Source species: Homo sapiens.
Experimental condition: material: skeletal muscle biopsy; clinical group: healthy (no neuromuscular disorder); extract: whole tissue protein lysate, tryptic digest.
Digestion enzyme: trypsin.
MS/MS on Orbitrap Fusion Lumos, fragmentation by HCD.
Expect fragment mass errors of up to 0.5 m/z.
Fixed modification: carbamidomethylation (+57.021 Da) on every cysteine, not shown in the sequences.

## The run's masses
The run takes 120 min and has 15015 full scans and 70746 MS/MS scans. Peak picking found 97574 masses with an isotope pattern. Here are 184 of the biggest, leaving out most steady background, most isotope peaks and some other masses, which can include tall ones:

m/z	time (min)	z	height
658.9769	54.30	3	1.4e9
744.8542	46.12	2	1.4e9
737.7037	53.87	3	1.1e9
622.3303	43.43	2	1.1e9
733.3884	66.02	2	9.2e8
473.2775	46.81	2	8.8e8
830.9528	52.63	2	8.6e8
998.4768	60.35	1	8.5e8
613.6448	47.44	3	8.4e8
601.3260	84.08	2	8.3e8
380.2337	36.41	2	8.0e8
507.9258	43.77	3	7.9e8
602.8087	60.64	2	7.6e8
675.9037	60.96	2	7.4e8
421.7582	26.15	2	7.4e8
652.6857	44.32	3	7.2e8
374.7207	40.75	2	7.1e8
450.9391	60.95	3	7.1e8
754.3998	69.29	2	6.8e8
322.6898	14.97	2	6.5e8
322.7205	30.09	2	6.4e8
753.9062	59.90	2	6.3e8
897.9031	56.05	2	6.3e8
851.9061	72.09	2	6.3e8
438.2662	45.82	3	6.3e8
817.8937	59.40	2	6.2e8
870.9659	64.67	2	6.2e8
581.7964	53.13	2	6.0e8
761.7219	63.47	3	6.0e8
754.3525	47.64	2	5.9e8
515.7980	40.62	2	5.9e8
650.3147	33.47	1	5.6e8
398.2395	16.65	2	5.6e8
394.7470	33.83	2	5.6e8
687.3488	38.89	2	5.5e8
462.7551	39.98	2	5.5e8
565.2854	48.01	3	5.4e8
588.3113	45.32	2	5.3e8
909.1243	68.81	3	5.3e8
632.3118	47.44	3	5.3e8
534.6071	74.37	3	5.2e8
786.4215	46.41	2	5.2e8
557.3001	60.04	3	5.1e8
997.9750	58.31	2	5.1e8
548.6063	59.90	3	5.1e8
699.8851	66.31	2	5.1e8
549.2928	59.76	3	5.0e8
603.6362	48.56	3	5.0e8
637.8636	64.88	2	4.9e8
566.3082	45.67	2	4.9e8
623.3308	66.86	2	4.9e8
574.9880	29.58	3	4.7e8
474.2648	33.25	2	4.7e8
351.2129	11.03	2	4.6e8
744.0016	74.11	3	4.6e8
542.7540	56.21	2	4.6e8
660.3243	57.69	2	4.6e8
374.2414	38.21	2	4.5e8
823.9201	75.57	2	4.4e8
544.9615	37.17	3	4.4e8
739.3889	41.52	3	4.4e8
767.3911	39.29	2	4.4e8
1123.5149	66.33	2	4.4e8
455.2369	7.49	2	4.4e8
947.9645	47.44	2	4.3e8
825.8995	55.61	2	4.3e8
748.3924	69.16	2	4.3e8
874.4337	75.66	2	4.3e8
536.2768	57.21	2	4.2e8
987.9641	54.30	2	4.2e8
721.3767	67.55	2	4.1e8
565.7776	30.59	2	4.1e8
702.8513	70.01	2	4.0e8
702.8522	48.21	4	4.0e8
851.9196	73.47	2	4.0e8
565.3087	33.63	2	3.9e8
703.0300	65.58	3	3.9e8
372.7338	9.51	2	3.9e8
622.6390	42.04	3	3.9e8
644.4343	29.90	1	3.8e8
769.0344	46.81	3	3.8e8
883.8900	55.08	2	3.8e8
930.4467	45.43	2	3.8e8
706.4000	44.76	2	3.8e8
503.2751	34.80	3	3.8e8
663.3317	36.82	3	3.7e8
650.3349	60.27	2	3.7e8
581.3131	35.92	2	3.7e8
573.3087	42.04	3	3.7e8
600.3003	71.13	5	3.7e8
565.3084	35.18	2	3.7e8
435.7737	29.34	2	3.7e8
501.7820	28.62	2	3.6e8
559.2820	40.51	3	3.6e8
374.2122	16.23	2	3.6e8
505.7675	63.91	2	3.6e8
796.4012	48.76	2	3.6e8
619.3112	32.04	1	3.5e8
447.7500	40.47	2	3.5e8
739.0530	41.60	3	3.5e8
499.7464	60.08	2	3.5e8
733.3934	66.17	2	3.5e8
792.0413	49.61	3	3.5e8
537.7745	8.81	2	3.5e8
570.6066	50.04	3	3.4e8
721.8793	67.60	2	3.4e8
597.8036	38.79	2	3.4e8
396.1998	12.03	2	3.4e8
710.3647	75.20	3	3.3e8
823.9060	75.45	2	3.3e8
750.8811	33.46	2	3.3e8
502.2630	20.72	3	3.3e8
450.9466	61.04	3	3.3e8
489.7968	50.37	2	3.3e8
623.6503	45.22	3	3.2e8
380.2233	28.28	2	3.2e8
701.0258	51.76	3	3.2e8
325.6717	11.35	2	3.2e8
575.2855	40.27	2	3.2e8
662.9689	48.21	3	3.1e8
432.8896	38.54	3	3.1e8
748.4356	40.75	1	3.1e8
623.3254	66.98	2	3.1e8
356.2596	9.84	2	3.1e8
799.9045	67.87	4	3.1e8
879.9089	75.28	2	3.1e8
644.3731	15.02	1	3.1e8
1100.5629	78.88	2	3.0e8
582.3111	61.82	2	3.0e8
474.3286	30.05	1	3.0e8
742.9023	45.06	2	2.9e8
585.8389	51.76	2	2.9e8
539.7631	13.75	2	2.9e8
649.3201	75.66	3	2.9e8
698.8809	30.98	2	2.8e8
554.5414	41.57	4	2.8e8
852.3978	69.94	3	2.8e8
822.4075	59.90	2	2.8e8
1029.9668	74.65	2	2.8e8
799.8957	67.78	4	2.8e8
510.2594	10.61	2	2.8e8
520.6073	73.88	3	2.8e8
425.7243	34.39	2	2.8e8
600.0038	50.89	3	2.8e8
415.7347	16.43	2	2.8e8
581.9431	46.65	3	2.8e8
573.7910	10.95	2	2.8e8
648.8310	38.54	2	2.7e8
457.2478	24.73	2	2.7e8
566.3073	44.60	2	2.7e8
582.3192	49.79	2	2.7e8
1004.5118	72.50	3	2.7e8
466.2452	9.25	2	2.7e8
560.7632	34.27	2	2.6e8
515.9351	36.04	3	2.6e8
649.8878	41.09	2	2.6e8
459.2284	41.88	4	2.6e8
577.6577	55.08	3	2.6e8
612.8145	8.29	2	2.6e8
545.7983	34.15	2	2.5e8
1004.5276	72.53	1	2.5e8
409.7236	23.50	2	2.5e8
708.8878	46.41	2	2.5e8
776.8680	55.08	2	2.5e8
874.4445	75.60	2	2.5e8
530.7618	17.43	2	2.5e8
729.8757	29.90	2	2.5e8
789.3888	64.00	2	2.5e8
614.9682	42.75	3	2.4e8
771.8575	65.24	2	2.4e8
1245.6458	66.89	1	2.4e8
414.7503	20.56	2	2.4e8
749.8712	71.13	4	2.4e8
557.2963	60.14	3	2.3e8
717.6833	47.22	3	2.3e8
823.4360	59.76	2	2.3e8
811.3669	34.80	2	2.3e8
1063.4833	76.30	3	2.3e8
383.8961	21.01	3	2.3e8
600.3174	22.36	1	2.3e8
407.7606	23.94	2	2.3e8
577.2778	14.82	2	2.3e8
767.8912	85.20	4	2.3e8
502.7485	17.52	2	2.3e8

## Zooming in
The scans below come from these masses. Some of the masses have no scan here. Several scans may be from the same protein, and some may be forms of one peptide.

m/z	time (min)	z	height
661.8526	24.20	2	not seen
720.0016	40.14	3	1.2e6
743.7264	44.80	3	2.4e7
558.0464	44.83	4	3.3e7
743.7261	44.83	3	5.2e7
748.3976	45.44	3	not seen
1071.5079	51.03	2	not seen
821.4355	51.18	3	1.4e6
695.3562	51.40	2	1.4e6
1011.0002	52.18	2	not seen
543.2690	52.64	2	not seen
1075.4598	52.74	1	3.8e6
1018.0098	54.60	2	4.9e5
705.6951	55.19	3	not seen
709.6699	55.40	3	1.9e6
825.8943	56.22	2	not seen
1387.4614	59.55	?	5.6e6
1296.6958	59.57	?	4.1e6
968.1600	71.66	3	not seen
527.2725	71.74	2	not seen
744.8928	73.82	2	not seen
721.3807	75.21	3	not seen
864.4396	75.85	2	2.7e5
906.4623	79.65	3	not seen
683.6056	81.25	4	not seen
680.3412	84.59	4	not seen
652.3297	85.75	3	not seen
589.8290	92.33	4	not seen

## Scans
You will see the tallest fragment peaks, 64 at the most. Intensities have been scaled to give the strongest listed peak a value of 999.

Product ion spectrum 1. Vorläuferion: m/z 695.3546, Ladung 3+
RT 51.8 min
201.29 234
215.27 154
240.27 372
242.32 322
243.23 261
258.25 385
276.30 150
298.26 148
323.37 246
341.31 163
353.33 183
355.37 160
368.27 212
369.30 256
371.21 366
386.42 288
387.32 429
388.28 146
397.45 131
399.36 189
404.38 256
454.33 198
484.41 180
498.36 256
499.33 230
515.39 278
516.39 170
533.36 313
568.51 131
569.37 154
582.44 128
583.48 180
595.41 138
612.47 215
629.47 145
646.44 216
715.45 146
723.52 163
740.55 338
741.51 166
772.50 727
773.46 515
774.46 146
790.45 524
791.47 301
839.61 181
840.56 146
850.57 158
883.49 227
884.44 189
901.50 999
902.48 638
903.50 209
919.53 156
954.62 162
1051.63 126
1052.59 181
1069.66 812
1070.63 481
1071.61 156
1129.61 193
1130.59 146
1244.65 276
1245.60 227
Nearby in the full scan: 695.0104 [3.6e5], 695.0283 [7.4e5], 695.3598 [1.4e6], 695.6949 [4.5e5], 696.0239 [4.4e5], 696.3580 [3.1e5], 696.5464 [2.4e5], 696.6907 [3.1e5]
Annotated peaks: no assignments
Putative peptide: not identified

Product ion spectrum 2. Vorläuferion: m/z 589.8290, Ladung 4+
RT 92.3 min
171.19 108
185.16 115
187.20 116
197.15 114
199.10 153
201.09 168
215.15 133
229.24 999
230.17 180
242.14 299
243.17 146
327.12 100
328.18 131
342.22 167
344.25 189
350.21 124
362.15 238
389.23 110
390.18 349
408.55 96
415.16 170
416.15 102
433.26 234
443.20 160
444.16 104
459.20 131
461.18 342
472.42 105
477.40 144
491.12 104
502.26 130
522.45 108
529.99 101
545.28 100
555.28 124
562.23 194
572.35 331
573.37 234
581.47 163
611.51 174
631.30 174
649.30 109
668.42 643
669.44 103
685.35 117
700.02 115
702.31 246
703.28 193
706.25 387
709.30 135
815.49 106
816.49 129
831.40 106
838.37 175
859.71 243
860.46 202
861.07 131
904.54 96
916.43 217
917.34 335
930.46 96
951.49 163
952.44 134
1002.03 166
Annotated peaks:
389.23,y3+
502.26,y4+
631.30,y5+
702.31,y6+
815.49,y7+
472.42,y8++
529.99,y9++
916.43,y15++
668.42,y17+++
242.14,b3+
685.35,y6-NH3+
Putative peptide: AGLLGLLEEMRDDKLAQ(+0.98)LITR
Certainty: high
From: Myosin-2 (MYH2, Q9UKX2)

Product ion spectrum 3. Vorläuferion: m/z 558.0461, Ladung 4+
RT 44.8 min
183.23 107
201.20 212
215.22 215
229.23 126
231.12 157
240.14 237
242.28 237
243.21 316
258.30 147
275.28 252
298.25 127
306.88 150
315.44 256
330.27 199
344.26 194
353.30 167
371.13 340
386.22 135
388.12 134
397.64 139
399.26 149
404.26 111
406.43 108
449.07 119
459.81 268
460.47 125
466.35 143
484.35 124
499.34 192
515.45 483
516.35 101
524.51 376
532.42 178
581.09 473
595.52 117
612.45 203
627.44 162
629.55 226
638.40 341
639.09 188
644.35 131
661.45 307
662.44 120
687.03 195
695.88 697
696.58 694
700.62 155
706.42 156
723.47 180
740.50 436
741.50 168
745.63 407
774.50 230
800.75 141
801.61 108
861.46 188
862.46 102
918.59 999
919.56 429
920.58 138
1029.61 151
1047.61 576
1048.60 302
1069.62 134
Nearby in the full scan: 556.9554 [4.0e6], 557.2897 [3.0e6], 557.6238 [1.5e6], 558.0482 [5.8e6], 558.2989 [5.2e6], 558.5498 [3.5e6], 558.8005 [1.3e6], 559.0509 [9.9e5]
Annotated peaks:
275.28,y2+
404.26,y3+
532.42,y4+
661.45,y5+
774.50,y6+
861.46,y7+
918.59,y8+
459.81,y8++
1047.61,y9+
524.51,y9++
581.09,y10++
638.40,y11++
695.88,y12++
745.63,y13++
706.42,y18+++
242.28,b2+
484.35,b4+
612.45,b5+
306.88,b5++
740.50,b6+
371.13,b6++
1069.62,b9+
258.30,y2-NH3+
644.35,y5-NH3+
1029.61,y9-H2O+
466.35,b4-H2O+
723.47,b6-NH3+
662.44,y5+ 13C
741.50,b6+ 13C
862.46,y7+ 13C
919.56,y8+ 13C
1048.60,y9+ 13C
Putative peptide: IKLEQQVDDLEGSLEQEKK
Certainty: high
From: Myosin-2 (MYH2, Q9UKX2) (or a close relative)

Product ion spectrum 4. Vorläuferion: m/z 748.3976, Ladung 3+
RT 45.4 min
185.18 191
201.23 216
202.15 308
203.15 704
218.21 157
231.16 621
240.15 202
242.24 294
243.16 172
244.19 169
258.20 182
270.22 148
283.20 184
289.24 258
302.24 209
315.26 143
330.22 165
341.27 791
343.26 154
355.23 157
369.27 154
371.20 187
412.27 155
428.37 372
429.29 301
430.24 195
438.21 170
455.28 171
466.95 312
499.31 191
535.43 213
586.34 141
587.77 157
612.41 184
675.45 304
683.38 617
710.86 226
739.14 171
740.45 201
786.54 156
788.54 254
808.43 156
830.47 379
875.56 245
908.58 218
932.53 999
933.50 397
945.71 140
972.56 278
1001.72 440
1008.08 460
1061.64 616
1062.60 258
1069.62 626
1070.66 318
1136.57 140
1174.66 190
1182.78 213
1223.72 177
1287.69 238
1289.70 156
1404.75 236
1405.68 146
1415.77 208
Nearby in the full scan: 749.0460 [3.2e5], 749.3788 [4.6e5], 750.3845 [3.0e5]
Against scan 3, this peptide measures about 14.02 Da heavier. Shared peaks include that scan's b2+, b5+, b6+ and b9+. Moved by the same mass: that scan's y2+ to 289.24, y5+ to 675.45, y6+ to 788.54, y7+ to 875.56, y8+ to 932.53.
Annotated peaks:
289.24,y2+
675.45,y5+
788.54,y6+
875.56,y7+
932.53,y8+
466.95,y8++
1061.64,y9+
1174.66,y10+
1289.70,y11+
1404.75,y12+
1001.72,y17++
710.86,y18+++
242.24,b2+
355.23,b3+
612.41,b5+
740.45,b6+
1069.62,b9+
535.43,b9++
1182.78,b10+
587.77,y10++ or y15+++
933.50,y8+ 13C
1062.60,y9+ 13C
1070.66,b9+ 13C
1405.68,y12+ 13C
Putative peptide: IKLEQQVDDLEGSLEQEK(+14.02)K
Certainty: medium
Competing matches: IKLEQQVDDLEGSLEQEKK(+14.02), very low; IKLEQQVDDLEGSLE(+14.02)QEKK, very low; IKLEQQVDDLEGSLEQE(+14.02)KK, very low
From: Myosin-2 (MYH2, Q9UKX2) (or a close relative)

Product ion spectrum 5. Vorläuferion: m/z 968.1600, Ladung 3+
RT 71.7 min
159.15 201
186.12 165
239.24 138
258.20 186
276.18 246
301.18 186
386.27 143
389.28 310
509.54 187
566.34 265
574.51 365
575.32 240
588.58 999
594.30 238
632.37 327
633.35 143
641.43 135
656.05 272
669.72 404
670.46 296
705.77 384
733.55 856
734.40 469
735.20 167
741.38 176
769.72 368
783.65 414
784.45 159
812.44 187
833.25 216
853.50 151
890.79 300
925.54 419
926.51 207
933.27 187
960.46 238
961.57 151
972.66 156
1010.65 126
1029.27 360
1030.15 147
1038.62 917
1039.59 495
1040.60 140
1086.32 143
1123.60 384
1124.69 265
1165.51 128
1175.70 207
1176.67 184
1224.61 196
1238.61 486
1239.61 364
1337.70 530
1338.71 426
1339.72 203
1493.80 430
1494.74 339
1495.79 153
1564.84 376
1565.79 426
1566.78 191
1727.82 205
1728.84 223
Annotated peaks:
276.18,y2+
389.28,y3+
575.32,y4+
632.37,y5+
733.55,y6+
960.46,y8+
1123.60,y9+
1238.61,y10+
1337.70,y11+
1493.80,y13+
1564.84,y14+
1727.82,y15+
933.27,y16++
186.12,b2+
386.27,b4+
594.30,b6+
741.38,b7+
812.44,b8+
925.54,b9+
1038.62,b10+
1175.70,b11+
588.58,b11++
705.77,b13++
1565.79,b15+
783.65,b15++
833.25,b16++
890.79,b17++
1029.27,b19++
258.20,y2-H2O+
239.24,b3-H2O+
566.34,a6+
1010.65,a10+
669.72,b12++ or y11++
159.15,imm(W)
633.35,y5+ 13C
734.40,y6+ 13C
926.51,b9+ 13C
961.57,y8+ 13C
1039.59,b10+ 13C
1124.69,y9+ 13C
1176.67,b11+ 13C
1239.61,y10+ 13C
1494.74,y13+ 13C
1566.78,b15+ 13C
1728.84,y15+ 13C
Putative peptide: GKAEAHFALIHYAGVVDYNITGWLEK
Certainty: fairly high
From: Myosin-2 (MYH2, Q9UKX2)

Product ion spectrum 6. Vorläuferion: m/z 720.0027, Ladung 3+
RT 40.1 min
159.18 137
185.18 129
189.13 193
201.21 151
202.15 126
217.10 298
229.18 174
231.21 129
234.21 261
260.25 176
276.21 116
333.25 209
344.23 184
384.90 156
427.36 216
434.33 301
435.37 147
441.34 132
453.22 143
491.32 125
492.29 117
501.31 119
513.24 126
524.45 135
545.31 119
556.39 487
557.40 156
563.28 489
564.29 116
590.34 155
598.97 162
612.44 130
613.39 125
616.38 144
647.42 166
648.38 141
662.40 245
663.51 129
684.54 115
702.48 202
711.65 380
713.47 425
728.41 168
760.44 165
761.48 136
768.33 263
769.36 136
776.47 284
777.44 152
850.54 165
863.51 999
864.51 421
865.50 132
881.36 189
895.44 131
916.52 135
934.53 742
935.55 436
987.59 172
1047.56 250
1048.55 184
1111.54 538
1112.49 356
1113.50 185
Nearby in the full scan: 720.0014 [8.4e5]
Annotated peaks:
234.21,y2+
333.25,y3+
434.33,y4+
563.28,y5+
662.40,y6+
776.47,y7+
863.51,y8+
934.53,y9+
1047.56,y10+
524.45,y10++
760.44,y14++
217.10,b2+
768.33,b6+
384.90,b6++
881.36,b7+
441.34,b7++
1111.54,b9+
556.39,b9++
545.31,y5-H2O+
916.52,y9-H2O+
189.13,a2+
564.29,y5+ 13C
663.51,y6+ 13C
769.36,b6+ 13C
777.44,y7+ 13C
864.51,y8+ 13C
935.55,y9+ 13C
1048.55,y10+ 13C
1112.49,b9+ 13C
Putative peptide: SEM(+15.99)KM(+15.99)EIDDLASNVETVSK
Certainty: high
From: Myosin-2 (MYH2, Q9UKX2)

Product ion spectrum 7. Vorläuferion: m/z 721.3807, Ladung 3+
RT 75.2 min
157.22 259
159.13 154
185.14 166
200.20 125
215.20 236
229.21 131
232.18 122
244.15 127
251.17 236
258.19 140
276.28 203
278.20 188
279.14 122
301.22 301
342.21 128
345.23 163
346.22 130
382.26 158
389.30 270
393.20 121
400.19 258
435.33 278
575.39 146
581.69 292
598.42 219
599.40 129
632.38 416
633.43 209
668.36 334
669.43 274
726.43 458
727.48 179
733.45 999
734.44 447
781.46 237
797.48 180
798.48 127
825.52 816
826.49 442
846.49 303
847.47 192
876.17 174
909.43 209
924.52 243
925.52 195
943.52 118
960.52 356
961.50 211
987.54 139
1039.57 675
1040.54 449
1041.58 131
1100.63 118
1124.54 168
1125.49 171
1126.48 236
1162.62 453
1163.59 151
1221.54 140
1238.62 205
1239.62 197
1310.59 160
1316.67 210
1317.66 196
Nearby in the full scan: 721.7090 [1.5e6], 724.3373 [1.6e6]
Against scan 5, this peptide measures about 740.34 Da lighter. Shared peaks include scan 5's y2+, y3+, y4+, y5+, y6+, y8+ and y10+. Shifted by that mass: that scan's b9+ to 185.14 (b2+ here), b11+ to 435.33 (b4+ here), b15+ to 825.52 (b8+ here).
Annotated peaks:
276.28,y2+
389.30,y3+
575.39,y4+
632.38,y5+
733.45,y6+
846.49,y7+
960.52,y8+
1238.62,y10+
185.14,b2+
435.33,b4+
598.42,b5+
726.43,b7+
825.52,b8+
1039.57,b10+
1316.67,b12+
258.19,y2-H2O+
943.52,y8-NH3+
157.22,a2+
797.48,a8+
159.13,imm(W)
633.43,y5+ 13C
727.48,b7+ 13C
734.44,y6+ 13C
826.49,b8+ 13C
847.47,y7+ 13C
961.50,y8+ 13C
1040.54,b10+ 13C
1239.62,y10+ 13C
1317.66,b12+ 13C
Putative peptide: ALIHYAGVVDYNITGWLEK
Certainty: high
From: Myosin-2 (MYH2, Q9UKX2)

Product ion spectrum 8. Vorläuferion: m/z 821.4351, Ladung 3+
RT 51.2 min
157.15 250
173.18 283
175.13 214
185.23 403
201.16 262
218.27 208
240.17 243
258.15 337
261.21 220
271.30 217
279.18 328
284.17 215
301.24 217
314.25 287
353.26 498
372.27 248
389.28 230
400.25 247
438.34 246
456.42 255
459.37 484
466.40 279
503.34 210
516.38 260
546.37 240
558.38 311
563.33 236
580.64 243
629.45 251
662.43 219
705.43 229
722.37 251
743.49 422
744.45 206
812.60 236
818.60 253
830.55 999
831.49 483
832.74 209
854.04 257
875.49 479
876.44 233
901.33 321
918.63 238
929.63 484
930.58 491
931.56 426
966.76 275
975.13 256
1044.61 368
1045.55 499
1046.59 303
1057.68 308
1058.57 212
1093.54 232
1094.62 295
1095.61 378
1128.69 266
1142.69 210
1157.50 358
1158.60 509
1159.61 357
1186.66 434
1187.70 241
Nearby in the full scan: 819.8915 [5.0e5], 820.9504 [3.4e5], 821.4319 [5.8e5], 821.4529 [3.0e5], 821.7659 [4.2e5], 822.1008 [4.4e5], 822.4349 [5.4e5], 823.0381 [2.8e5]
Annotated peaks:
218.27,y2+
459.37,y5+
558.38,y6+
629.45,y7+
743.49,y8+
830.55,y9+
929.63,y10+
1057.68,y11+
1186.66,y12+
901.33,y18++
157.15,b2+
271.30,b3+
400.25,b4+
563.33,b5+
662.43,b6+
1158.60,b23++
201.16,y2-NH3+
314.25,y3-NH3+
812.60,y9-H2O+
546.37,b5-NH3+
930.58,b9-H2O+
372.27,a4+ or y8++
744.45,y8+ 13C
831.49,y9+ 13C
1187.70,y12+ 13C
Putative peptide: VGNEYVTKGQTVEQVSNAVGALAK
Certainty: high
From: Myosin-2 (MYH2, Q9UKX2)

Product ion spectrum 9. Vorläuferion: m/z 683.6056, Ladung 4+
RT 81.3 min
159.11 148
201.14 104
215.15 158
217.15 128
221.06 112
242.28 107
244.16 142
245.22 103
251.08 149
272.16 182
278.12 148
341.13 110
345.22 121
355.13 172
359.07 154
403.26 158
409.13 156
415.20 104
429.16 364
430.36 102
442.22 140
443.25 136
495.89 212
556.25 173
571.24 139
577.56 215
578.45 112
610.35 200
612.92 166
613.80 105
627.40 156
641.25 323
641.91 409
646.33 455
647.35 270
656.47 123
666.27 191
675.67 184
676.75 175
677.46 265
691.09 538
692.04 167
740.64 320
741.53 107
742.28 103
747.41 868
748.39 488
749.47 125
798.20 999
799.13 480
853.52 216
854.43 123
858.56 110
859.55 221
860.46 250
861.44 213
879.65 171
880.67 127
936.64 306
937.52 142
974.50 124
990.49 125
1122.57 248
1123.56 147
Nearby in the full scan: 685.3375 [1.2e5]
Annotated peaks:
403.26,y3+
646.33,y5+
747.41,y6+
860.46,y7+
974.50,y8+
201.14,b2+
272.16,b3+
409.13,b4+
556.25,b5+
853.52,b8+
990.49,b9+
495.89,b9++
577.56,b10++
612.92,b11++
641.25,b12++
691.09,b13++
740.64,b14++
798.20,b15++
879.65,b16++
936.64,b17++
244.16,a3+
159.11,imm(W)
748.39,y6+ 13C
854.43,b8+ 13C
Putative peptide: AEAHFALIHYAGVVDYNITGWLE(+14.02)K
Certainty: medium
Competing matches: AEAHFALIHYAGVVDYNITGWLEK(+14.02), very low
From: Myosin-2 (MYH2, Q9UKX2)

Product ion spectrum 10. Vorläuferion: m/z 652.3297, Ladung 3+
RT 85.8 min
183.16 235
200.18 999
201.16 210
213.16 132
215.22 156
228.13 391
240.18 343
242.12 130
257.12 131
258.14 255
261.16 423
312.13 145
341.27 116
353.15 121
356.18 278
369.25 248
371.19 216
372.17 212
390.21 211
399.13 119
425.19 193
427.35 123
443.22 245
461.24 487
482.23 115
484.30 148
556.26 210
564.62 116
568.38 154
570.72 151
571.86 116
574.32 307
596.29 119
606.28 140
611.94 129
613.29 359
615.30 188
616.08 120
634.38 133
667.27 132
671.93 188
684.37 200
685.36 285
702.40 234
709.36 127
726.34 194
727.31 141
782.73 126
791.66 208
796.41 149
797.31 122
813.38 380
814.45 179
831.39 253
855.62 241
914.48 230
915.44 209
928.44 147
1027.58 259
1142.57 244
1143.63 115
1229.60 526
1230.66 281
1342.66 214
Annotated peaks: no assignments
Putative peptide: not identified

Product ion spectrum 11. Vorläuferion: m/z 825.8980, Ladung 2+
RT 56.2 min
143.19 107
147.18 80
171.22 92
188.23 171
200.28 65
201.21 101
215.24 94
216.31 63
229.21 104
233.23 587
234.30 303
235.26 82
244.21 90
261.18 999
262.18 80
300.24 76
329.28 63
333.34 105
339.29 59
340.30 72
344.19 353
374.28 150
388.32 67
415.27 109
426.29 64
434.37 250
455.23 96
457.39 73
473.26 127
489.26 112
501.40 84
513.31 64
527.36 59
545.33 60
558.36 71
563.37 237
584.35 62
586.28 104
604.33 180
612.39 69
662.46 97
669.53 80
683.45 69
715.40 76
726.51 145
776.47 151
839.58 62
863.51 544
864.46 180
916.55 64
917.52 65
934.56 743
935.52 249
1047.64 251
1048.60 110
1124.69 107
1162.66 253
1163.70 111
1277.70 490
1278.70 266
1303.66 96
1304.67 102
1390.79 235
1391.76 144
Relative to scan 6, this peptide measures about 507.20 Da lighter. Shared peaks include that scan's y3+, y4+, y5+, y6+, y7+, y8+, y9+ and y10+. Moved by the same mass: that scan's b6+ to 261.18 (b2+ here), b7+ to 374.28 (b3+ here), b9+ to 604.33 (b5+ here).
Annotated peaks:
147.18,y1+
333.34,y3+
434.37,y4+
563.37,y5+
662.46,y6+
776.47,y7+
863.51,y8+
934.56,y9+
1047.64,y10+
1162.66,y11+
1277.70,y12+
1390.79,y13+
261.18,b2+
374.28,b3+
489.26,b4+
604.33,b5+
545.33,y5-H2O+
916.55,y9-H2O+
917.52,y9-NH3+
586.28,b5-H2O+
233.23,a2+
864.46,y8+ 13C
935.52,y9+ 13C
1048.60,y10+ 13C
1163.70,y11+ 13C
1278.70,y12+ 13C
1391.76,y13+ 13C
Putative peptide: MEIDDLASNVETVSK
Certainty: high
From: Myosin-2 (MYH2, Q9UKX2)

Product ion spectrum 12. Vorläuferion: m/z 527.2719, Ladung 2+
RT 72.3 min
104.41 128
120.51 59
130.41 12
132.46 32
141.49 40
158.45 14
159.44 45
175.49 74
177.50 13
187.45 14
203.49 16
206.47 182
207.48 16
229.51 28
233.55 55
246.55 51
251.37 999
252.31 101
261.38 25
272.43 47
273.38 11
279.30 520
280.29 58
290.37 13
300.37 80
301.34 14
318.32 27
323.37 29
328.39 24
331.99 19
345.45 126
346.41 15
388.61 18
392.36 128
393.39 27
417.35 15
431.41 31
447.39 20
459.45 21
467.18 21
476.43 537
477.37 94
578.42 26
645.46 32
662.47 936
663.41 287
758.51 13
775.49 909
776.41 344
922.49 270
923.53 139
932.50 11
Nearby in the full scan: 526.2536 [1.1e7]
Annotated peaks:
175.49,y1+
246.55,y2+
345.45,y3+
476.43,y4+
662.47,y5+
775.49,y6+
922.49,y7+
279.30,b2+
392.36,b3+
578.42,b4+
328.39,y3-NH3+
459.45,y4-NH3+
645.46,y5-NH3+
261.38,b2-H2O+
251.37,a2+
159.44,imm(W)
393.39,b3+ 13C
477.37,y4+ 13C
663.41,y5+ 13C
776.41,y6+ 13C
923.53,y7+ 13C
Putative peptide: MFLWMVAR
Certainty: high
From: Myosin-2 (MYH2, Q9UKX2)

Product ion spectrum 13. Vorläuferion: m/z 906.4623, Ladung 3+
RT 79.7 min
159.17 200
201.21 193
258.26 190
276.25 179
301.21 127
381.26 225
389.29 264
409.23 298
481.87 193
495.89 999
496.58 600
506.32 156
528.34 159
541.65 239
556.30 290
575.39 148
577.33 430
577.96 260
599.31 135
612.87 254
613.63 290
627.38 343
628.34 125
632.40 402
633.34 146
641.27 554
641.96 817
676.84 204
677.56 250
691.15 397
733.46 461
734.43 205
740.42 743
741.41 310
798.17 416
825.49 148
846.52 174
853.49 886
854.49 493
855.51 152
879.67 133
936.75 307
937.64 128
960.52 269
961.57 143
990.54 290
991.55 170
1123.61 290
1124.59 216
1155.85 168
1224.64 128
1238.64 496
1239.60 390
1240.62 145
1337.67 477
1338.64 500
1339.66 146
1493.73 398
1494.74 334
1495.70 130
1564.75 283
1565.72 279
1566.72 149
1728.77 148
Against scan 5, this peptide measures about 185.09 Da lighter. The peaks in common include that scan's y5+, y6+, y8+, y9+, y10+, y11+, y13+ and y14+. Moved by the same mass: that scan's b4+ to 201.21 (b2+ here), b6+ to 409.23 (b4+ here), b7+ to 556.30 (b5+ here), b8+ to 627.38 (b6+ here), b10+ to 853.49 (b8+ here).
Annotated peaks:
276.25,y2+
389.29,y3+
575.39,y4+
632.40,y5+
733.46,y6+
846.52,y7+
960.52,y8+
1123.61,y9+
1238.64,y10+
1337.67,y11+
1493.73,y13+
1564.75,y14+
201.21,b2+
409.23,b4+
556.30,b5+
627.38,b6+
853.49,b8+
990.54,b9+
495.89,b9++
577.33,b10++
1224.64,b11+
612.87,b11++
641.27,b12++
691.15,b13++
798.17,b15++
879.67,b16++
936.75,b17++
258.26,y2-H2O+
381.26,a4+
528.34,a5+
599.31,a6+
825.49,a8+
740.42,b7+ or b14++
159.17,imm(W)
628.34,b6+ 13C
633.34,y5+ 13C
734.43,y6+ 13C
854.49,b8+ 13C
961.57,y8+ 13C
991.55,b9+ 13C
1124.59,y9+ 13C
1239.60,y10+ 13C
1338.64,y11+ 13C
1494.74,y13+ 13C
1565.72,y14+ 13C
Putative peptide: AEAHFALIHYAGVVDYNITGWLEK
Certainty: high
From: Myosin-2 (MYH2, Q9UKX2)

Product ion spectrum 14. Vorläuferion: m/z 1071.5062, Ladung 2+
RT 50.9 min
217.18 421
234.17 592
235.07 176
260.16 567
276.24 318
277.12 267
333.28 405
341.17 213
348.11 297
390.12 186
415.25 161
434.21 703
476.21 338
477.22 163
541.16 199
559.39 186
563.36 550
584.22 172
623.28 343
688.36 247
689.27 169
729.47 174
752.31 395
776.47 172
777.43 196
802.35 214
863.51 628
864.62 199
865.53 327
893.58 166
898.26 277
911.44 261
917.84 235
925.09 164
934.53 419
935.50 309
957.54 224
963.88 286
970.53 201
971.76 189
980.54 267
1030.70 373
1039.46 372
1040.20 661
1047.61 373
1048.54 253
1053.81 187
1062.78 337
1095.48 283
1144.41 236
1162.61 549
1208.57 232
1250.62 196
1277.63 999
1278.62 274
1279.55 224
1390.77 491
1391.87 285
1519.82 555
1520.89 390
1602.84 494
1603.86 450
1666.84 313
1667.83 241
Against scan 6, the neutral mass is about 15.99 Da lighter. The peaks in common include that scan's y2+, y3+, y4+, y5+, y7+, y8+, y9+ and y10+. Shifted by that mass: that scan's b6+ to 752.31, b7+ to 865.53, b9+ to 1095.48.
Annotated peaks:
234.17,y2+
333.28,y3+
434.21,y4+
563.36,y5+
776.47,y7+
863.51,y8+
934.53,y9+
1047.61,y10+
1162.61,y11+
1277.63,y12+
1390.77,y13+
1519.82,y14+
1666.84,y15+
898.26,y16++
217.18,b2+
348.11,b3+
476.21,b4+
623.28,b5+
752.31,b6+
865.53,b7+
980.54,b8+
1095.48,b9+
1208.57,b10+
1062.78,parent-H2O++
864.62,y8+ 13C
935.50,y9+ 13C
1048.54,y10+ 13C
1278.62,y12+ 13C
1391.87,y13+ 13C
1520.89,y14+ 13C
1667.83,y15+ 13C
Putative peptide: SEMKM(+15.99)EIDDLASNVETVSK
Certainty: high
From: Myosin-2 (MYH2, Q9UKX2)

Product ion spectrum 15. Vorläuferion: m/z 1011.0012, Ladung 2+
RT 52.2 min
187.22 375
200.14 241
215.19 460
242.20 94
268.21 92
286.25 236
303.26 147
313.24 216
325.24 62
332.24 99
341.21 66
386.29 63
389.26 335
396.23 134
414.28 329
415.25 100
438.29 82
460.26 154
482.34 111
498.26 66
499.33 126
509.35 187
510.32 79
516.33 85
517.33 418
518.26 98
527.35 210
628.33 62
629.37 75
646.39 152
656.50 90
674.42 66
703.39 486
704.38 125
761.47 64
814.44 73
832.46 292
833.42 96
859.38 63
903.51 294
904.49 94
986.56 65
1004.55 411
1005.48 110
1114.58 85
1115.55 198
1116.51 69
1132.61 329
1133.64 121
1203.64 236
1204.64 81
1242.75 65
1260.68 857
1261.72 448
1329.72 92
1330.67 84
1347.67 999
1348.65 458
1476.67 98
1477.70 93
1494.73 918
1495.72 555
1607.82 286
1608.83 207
Annotated peaks:
332.24,y4+
389.26,y5+
460.26,y6+
517.33,y7+
646.39,y8+
703.39,y9+
832.46,y10+
903.51,y11+
1004.55,y12+
1132.61,y13+
1203.64,y14+
1260.68,y15+
1347.67,y16+
1494.73,y17+
1607.82,y18+
215.19,b2+
286.25,b3+
414.28,b4+
527.35,b5+
674.42,b6+
761.47,b7+
200.14,y2-H2O+
628.33,y8-H2O+
629.37,y8-NH3+
814.44,y10-H2O+
986.56,y12-H2O+
1114.58,y13-H2O+
1115.55,y13-NH3+
1242.75,y15-H2O+
1329.72,y16-H2O+
859.38,y19-H2O++
268.21,b3-H2O+
396.23,b4-H2O+
509.35,b5-H2O+
656.50,b6-H2O+
187.22,a2+
386.29,a4+
499.33,a5+ or y7-H2O+
415.25,b4+ 13C
518.26,y7+ 13C
704.38,y9+ 13C
833.42,y10+ 13C
904.49,y11+ 13C
1005.48,y12+ 13C
1116.51,y13-NH3+ 13C
1133.64,y13+ 13C
1204.64,y14+ 13C
1261.72,y15+ 13C
1348.65,y16+ 13C
1495.72,y17+ 13C
1608.83,y18+ 13C
Putative peptide: TLAQLFSGAQTAEGEGAGGGAK
Certainty: high
From: Myosin-2 (MYH2, Q9UKX2)

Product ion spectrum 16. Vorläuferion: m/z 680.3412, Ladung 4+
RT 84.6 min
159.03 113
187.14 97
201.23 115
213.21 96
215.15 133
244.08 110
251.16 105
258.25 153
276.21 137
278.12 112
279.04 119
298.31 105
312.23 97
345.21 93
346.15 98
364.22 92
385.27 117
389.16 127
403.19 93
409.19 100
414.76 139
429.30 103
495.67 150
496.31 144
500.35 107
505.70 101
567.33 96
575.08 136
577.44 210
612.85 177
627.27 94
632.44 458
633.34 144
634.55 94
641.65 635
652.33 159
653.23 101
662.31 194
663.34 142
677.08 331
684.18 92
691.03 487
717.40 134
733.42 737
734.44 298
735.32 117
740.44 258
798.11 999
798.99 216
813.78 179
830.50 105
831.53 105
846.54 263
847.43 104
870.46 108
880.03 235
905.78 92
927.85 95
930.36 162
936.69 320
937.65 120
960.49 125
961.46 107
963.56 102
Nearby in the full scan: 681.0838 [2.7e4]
Relative to scan 13, the neutral mass is about 0.97 Da heavier. Recurring here: scan 13's b13++, b15++, b17++, y2+, y3+, y5+, y6+ and y7+.
Annotated peaks:
276.21,y2+
389.16,y3+
632.44,y5+
733.42,y6+
846.54,y7+
201.23,b2+
409.19,b4+
627.27,b6+
577.44,b10++
612.85,b11++
641.65,b12++
691.03,b13++
798.11,b15++
936.69,b17++
740.44,b7+ or b14++
159.03,imm(W)
633.34,y5+ 13C
734.44,y6+ 13C
847.43,y7+ 13C
Putative peptide: AEAHFALIHYAGVVDYN(+0.98)ITGWLEK
Certainty: low
Competing matches: AEAHFALIHYAGVVDYNITGWLEK as its M+1 isotope, very low
From: Myosin-2 (MYH2, Q9UKX2), if the peptide is right

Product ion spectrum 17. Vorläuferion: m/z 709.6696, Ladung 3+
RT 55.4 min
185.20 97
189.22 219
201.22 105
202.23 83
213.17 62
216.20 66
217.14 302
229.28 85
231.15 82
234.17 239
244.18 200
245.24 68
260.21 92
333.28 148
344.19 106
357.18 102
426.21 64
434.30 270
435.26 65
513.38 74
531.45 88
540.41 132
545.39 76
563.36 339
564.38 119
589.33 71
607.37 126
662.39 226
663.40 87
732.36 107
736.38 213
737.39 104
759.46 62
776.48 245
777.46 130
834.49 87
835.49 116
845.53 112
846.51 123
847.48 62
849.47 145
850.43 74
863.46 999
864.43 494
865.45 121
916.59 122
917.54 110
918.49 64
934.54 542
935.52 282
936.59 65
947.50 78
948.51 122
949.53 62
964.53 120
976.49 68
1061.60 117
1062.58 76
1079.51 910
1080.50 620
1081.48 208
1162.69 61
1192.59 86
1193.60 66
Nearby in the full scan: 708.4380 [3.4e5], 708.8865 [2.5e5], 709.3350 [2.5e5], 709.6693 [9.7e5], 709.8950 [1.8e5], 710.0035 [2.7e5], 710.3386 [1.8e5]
Annotated peaks:
234.17,y2+
333.28,y3+
434.30,y4+
563.36,y5+
662.39,y6+
776.48,y7+
863.46,y8+
934.54,y9+
1162.69,y11+
217.14,b2+
607.37,b5+
736.38,b6+
849.47,b7+
964.53,b8+
1079.51,b9+
540.41,b9++
1192.59,b10+
216.20,y2-H2O+
545.39,y5-H2O+
759.46,y7-NH3+
845.53,y8-H2O+
846.51,y8-NH3+
589.33,b5-H2O+
531.45,b9-H2O++
189.22,a2+
435.26,y4+ 13C
564.38,y5+ 13C
663.40,y6+ 13C
737.39,b6+ 13C
777.46,y7+ 13C
847.48,y8-NH3+ 13C
850.43,b7+ 13C
864.43,y8+ 13C
935.52,y9+ 13C
1080.50,b9+ 13C
1193.60,b10+ 13C
Putative peptide: SEMKMEIDDLASNVETVSK as its M+1 isotope
Certainty: low
Competing matches: SEMKMEIDDLASN(+0.98)VETVSK, very low
From: Myosin-2 (MYH2, Q9UKX2)

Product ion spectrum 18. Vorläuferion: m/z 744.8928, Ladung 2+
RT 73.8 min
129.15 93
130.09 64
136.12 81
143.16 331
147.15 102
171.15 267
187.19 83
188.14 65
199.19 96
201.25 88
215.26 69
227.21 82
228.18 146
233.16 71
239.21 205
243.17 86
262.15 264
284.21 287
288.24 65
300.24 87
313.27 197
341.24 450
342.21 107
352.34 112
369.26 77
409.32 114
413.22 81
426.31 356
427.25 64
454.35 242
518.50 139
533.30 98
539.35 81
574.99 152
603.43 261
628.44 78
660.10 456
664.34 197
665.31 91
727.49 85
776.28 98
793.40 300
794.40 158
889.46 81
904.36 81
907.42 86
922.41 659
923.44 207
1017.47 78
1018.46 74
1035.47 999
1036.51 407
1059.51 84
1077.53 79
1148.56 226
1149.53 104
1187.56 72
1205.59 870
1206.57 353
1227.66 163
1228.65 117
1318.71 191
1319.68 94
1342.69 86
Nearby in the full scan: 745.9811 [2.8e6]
Annotated peaks:
147.15,y1+
262.15,y2+
533.30,y4+
664.34,y5+
793.40,y6+
922.41,y7+
1035.47,y8+
518.50,y8++
1148.56,y9+
574.99,y9++
1205.59,y10+
603.43,y10++
1318.71,y11+
660.10,y11++
171.15,b2+
284.21,b3+
341.24,b4+
454.35,b5+
1227.66,b11+
1342.69,b12+
129.15,y1-H2O+
904.36,y7-H2O+
1017.47,y8-H2O+
1187.56,y10-H2O+
143.16,a2+
313.27,a4+
426.31,a5+
665.31,y5+ 13C
794.40,y6+ 13C
923.44,y7+ 13C
1036.51,y8+ 13C
1149.53,y9+ 13C
1206.57,y10+ 13C
1228.65,b11+ 13C
1319.68,y11+ 13C
Putative peptide: GLLGLLEEMRDDK
Certainty: high
From: Myosin-2 (MYH2, Q9UKX2)

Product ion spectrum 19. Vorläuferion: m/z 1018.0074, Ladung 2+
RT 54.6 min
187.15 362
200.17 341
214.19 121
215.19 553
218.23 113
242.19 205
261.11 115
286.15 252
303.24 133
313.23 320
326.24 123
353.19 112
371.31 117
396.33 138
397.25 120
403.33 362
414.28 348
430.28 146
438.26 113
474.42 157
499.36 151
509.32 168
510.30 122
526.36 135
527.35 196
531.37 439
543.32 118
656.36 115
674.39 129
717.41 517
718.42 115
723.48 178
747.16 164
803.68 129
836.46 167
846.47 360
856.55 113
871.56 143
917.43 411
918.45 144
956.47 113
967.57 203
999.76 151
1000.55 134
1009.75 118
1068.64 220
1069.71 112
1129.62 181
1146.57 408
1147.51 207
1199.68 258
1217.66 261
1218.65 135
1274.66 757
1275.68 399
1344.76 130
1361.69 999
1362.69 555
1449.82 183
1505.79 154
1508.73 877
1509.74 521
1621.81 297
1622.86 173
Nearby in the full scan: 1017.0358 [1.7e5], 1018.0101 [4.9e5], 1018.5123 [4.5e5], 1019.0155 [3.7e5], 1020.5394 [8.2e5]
Annotated peaks: no assignments
Putative peptide: no peptide assigned

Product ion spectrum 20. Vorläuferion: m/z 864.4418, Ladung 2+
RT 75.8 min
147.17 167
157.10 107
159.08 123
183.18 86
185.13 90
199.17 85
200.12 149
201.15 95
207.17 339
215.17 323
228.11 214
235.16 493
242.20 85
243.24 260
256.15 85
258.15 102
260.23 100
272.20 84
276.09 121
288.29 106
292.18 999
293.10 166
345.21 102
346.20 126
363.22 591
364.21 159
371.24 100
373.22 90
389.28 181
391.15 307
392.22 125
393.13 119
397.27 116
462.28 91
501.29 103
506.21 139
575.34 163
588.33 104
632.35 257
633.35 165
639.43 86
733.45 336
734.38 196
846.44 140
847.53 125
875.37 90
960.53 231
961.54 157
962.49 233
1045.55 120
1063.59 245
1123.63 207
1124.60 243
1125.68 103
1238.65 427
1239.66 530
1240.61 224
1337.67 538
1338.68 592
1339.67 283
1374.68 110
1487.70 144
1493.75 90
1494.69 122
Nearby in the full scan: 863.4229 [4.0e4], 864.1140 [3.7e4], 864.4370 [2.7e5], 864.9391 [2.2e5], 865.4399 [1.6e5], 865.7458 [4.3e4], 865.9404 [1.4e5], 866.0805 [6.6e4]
Compared with scan 7, the neutral mass is about 434.25 Da lighter. Shared peaks include scan 7's y2+, y3+, y4+, y5+, y6+, y7+, y8+ and y10+. Shifted by that mass: that scan's b7+ to 292.18 (b3+ here), b8+ to 391.15 (b4+ here).
Annotated peaks:
147.17,y1+
276.09,y2+
389.28,y3+
575.34,y4+
632.35,y5+
733.45,y6+
846.44,y7+
960.53,y8+
1123.63,y9+
1238.65,y10+
1337.67,y11+
1493.75,y13+
235.16,b2+
292.18,b3+
391.15,b4+
258.15,y2-H2O+
371.24,y3-H2O+
373.22,b4-H2O+
207.17,a2+
363.22,a4+
462.28,a5+
159.08,imm(W)
734.38,y6+ 13C
961.54,y8+ 13C
Putative peptide: YAGVVDYNITGWLEK
Certainty: high
From: Myosin-2 (MYH2, Q9UKX2)

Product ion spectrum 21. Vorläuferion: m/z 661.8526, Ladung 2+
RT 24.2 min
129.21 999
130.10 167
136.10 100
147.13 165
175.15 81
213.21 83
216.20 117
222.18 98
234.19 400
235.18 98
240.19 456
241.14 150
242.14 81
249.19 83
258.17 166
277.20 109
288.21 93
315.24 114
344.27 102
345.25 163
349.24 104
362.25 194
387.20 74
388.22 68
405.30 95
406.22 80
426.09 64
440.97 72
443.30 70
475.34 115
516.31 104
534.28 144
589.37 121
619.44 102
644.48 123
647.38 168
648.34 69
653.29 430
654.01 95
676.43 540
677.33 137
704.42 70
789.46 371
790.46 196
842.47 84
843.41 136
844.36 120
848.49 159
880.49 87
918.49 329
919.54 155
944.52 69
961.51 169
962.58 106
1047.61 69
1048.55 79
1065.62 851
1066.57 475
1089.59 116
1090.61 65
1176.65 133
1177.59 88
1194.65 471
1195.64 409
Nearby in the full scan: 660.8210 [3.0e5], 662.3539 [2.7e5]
Annotated peaks:
147.13,y1+
234.19,y2+
362.25,y3+
475.34,y4+
589.37,y5+
676.43,y6+
789.46,y7+
918.49,y8+
1065.62,y9+
1194.65,y10+
258.17,b2+
405.30,b3+
534.28,b4+
647.38,b5+
848.49,b7+
961.51,b8+
1089.59,b9+
1176.65,b10+
129.21,y1-H2O+
216.20,y2-H2O+
344.27,y3-H2O+
345.25,y3-NH3+
1047.61,y9-H2O+
1048.55,y9-NH3+
240.19,b2-H2O+
387.20,b3-H2O+
516.31,b4-H2O+
944.52,b8-NH3+
653.29,parent-H2O++
648.34,b5+ 13C
677.33,y6+ 13C
790.46,y7+ 13C
919.54,y8+ 13C
962.58,b8+ 13C
1066.57,y9+ 13C
1090.61,b9+ 13C
1195.64,y10+ 13C
Putative peptide: KEFEISNLQSK
Certainty: high
From: Myosin-2 (MYH2, Q9UKX2)

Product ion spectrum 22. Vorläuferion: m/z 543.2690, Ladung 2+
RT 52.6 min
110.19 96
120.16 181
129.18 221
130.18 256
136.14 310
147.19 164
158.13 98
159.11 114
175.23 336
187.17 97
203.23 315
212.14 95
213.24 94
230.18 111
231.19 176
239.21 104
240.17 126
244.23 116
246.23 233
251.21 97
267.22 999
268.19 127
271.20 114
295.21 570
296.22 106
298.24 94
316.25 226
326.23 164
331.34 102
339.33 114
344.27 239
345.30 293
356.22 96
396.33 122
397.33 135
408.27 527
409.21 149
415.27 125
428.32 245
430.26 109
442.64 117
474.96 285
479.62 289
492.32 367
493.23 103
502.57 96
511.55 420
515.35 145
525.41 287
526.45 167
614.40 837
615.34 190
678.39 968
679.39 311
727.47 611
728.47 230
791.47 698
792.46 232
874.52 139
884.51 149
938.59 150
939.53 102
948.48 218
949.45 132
Against scan 12, the neutral mass is about 31.99 Da heavier. Shared peaks include scan 12's y1+, y2+ and y3+.
Annotated peaks:
175.23,y1+
246.23,y2+
345.30,y3+
492.32,y4+
678.39,y5+
791.47,y6+
396.33,y6++
938.59,y7+
295.21,b2+
408.27,b3+
158.13,y1-NH3+
267.22,a2+
159.11,imm(W)
409.21,b3+ 13C
493.23,y4+ 13C
679.39,y5+ 13C
792.46,y6+ 13C
939.53,y7+ 13C
Putative peptide: M(+15.99)FLWM(+15.99)VAR
Certainty: high
From: Myosin-2 (MYH2, Q9UKX2)

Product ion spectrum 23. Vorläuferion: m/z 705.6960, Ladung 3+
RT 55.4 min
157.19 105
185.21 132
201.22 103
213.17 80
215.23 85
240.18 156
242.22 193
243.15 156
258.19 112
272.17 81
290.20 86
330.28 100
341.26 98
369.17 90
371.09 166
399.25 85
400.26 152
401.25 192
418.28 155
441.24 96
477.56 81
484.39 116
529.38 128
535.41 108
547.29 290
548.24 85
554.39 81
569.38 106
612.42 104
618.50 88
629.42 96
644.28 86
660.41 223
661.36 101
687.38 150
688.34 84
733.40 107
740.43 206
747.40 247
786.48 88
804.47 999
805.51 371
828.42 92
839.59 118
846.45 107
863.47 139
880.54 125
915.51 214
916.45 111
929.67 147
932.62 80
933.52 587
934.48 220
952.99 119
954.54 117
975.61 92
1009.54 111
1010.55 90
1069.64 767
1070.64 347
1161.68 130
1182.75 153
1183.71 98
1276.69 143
Relative to scan 3, the neutral mass is about 114.09 Da lighter. Shared peaks include that scan's b2+, b4+, b5+, b6+ and b9+. Moved by the same mass: scan 3's y3+ to 290.20 (y2+ here), y4+ to 418.28 (y3+ here), y5+ to 547.29 (y4+ here), y6+ to 660.41 (y5+ here), y7+ to 747.40 (y6+ here).
Annotated peaks:
290.20,y2+
418.28,y3+
547.29,y4+
660.41,y5+
747.40,y6+
804.47,y7+
933.52,y8+
1161.68,y10+
1276.69,y11+
242.22,b2+
484.39,b4+
612.42,b5+
740.43,b6+
839.59,b7+
954.54,b8+
1069.64,b9+
535.41,b9++
1182.75,b10+
272.17,y2-H2O+
400.26,y3-H2O+
401.25,y3-NH3+
786.48,y7-H2O+
915.51,y8-H2O+
548.24,y4+ 13C
661.36,y5+ 13C
805.51,y7+ 13C
934.48,y8+ 13C
1070.64,b9+ 13C
1183.71,b10+ 13C
Putative peptide: IKLEQQVDDLEGSLEQE(+14.02)K
Certainty: medium
Competing matches: IKLEQQVDDLEGSLEQEK(+14.02), very low
From: Myosin-2 (MYH2, Q9UKX2) (or a close relative)

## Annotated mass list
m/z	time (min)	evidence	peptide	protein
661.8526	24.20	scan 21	KEFEISNLQSK	MYH2
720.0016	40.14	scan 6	SEM(+15.99)KM(+15.99)EIDDLASNVETVSK	MYH2
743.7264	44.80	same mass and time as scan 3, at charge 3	IKLEQQVDDLEGSLEQEKK	MYH2 (or a close relative)
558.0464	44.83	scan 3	IKLEQQVDDLEGSLEQEKK	MYH2 (or a close relative)
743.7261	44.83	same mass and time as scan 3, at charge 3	IKLEQQVDDLEGSLEQEKK	MYH2 (or a close relative)
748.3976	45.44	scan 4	IKLEQQVDDLEGSLEQEK(+14.02)K (site uncertain)	MYH2 (or a close relative)
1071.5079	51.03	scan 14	SEMKM(+15.99)EIDDLASNVETVSK	MYH2
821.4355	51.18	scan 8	VGNEYVTKGQTVEQVSNAVGALAK	MYH2
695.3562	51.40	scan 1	unassigned	-
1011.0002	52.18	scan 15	TLAQLFSGAQTAEGEGAGGGAK	MYH2
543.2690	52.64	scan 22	M(+15.99)FLWM(+15.99)VAR	MYH2
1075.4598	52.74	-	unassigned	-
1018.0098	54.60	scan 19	unassigned	-
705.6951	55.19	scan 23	IKLEQQVDDLEGSLEQE(+14.02)K (site uncertain)	MYH2 (or a close relative)
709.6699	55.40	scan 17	SEMKMEIDDLASNVETVSK as its M+1 isotope (uncertain)	MYH2
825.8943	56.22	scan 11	MEIDDLASNVETVSK	MYH2
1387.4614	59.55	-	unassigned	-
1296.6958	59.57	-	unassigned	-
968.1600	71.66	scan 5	GKAEAHFALIHYAGVVDYNITGWLEK	MYH2
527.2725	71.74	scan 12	MFLWMVAR	MYH2
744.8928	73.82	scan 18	GLLGLLEEMRDDK	MYH2
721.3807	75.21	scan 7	ALIHYAGVVDYNITGWLEK	MYH2
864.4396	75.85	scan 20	YAGVVDYNITGWLEK	MYH2
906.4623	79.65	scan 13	AEAHFALIHYAGVVDYNITGWLEK	MYH2
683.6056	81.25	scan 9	AEAHFALIHYAGVVDYNITGWLE(+14.02)K (site uncertain)	MYH2
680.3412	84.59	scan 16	AEAHFALIHYAGVVDYN(+0.98)ITGWLEK (uncertain)	MYH2, if the peptide is right
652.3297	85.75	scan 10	unassigned	-
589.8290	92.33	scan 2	AGLLGLLEEMRDDKLAQ(+0.98)LITR	MYH2

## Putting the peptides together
- Scans 2, 3, 4, 5, 6, 7, 8, 9, 11, 12, 13, 14, 15, 17, 18, 20, 21, 22 and 23: 14 peptides of Myosin-2 (MYH2, Q9UKX2). These scans cover residues 409-432, 438-445, 574-599, 619-640, 773-793, 1031-1049, 1089-1099 and 1228-1246 of its 1941 residues. 2 of the peptides could also come from a close relative. Scan 16 may belong here too.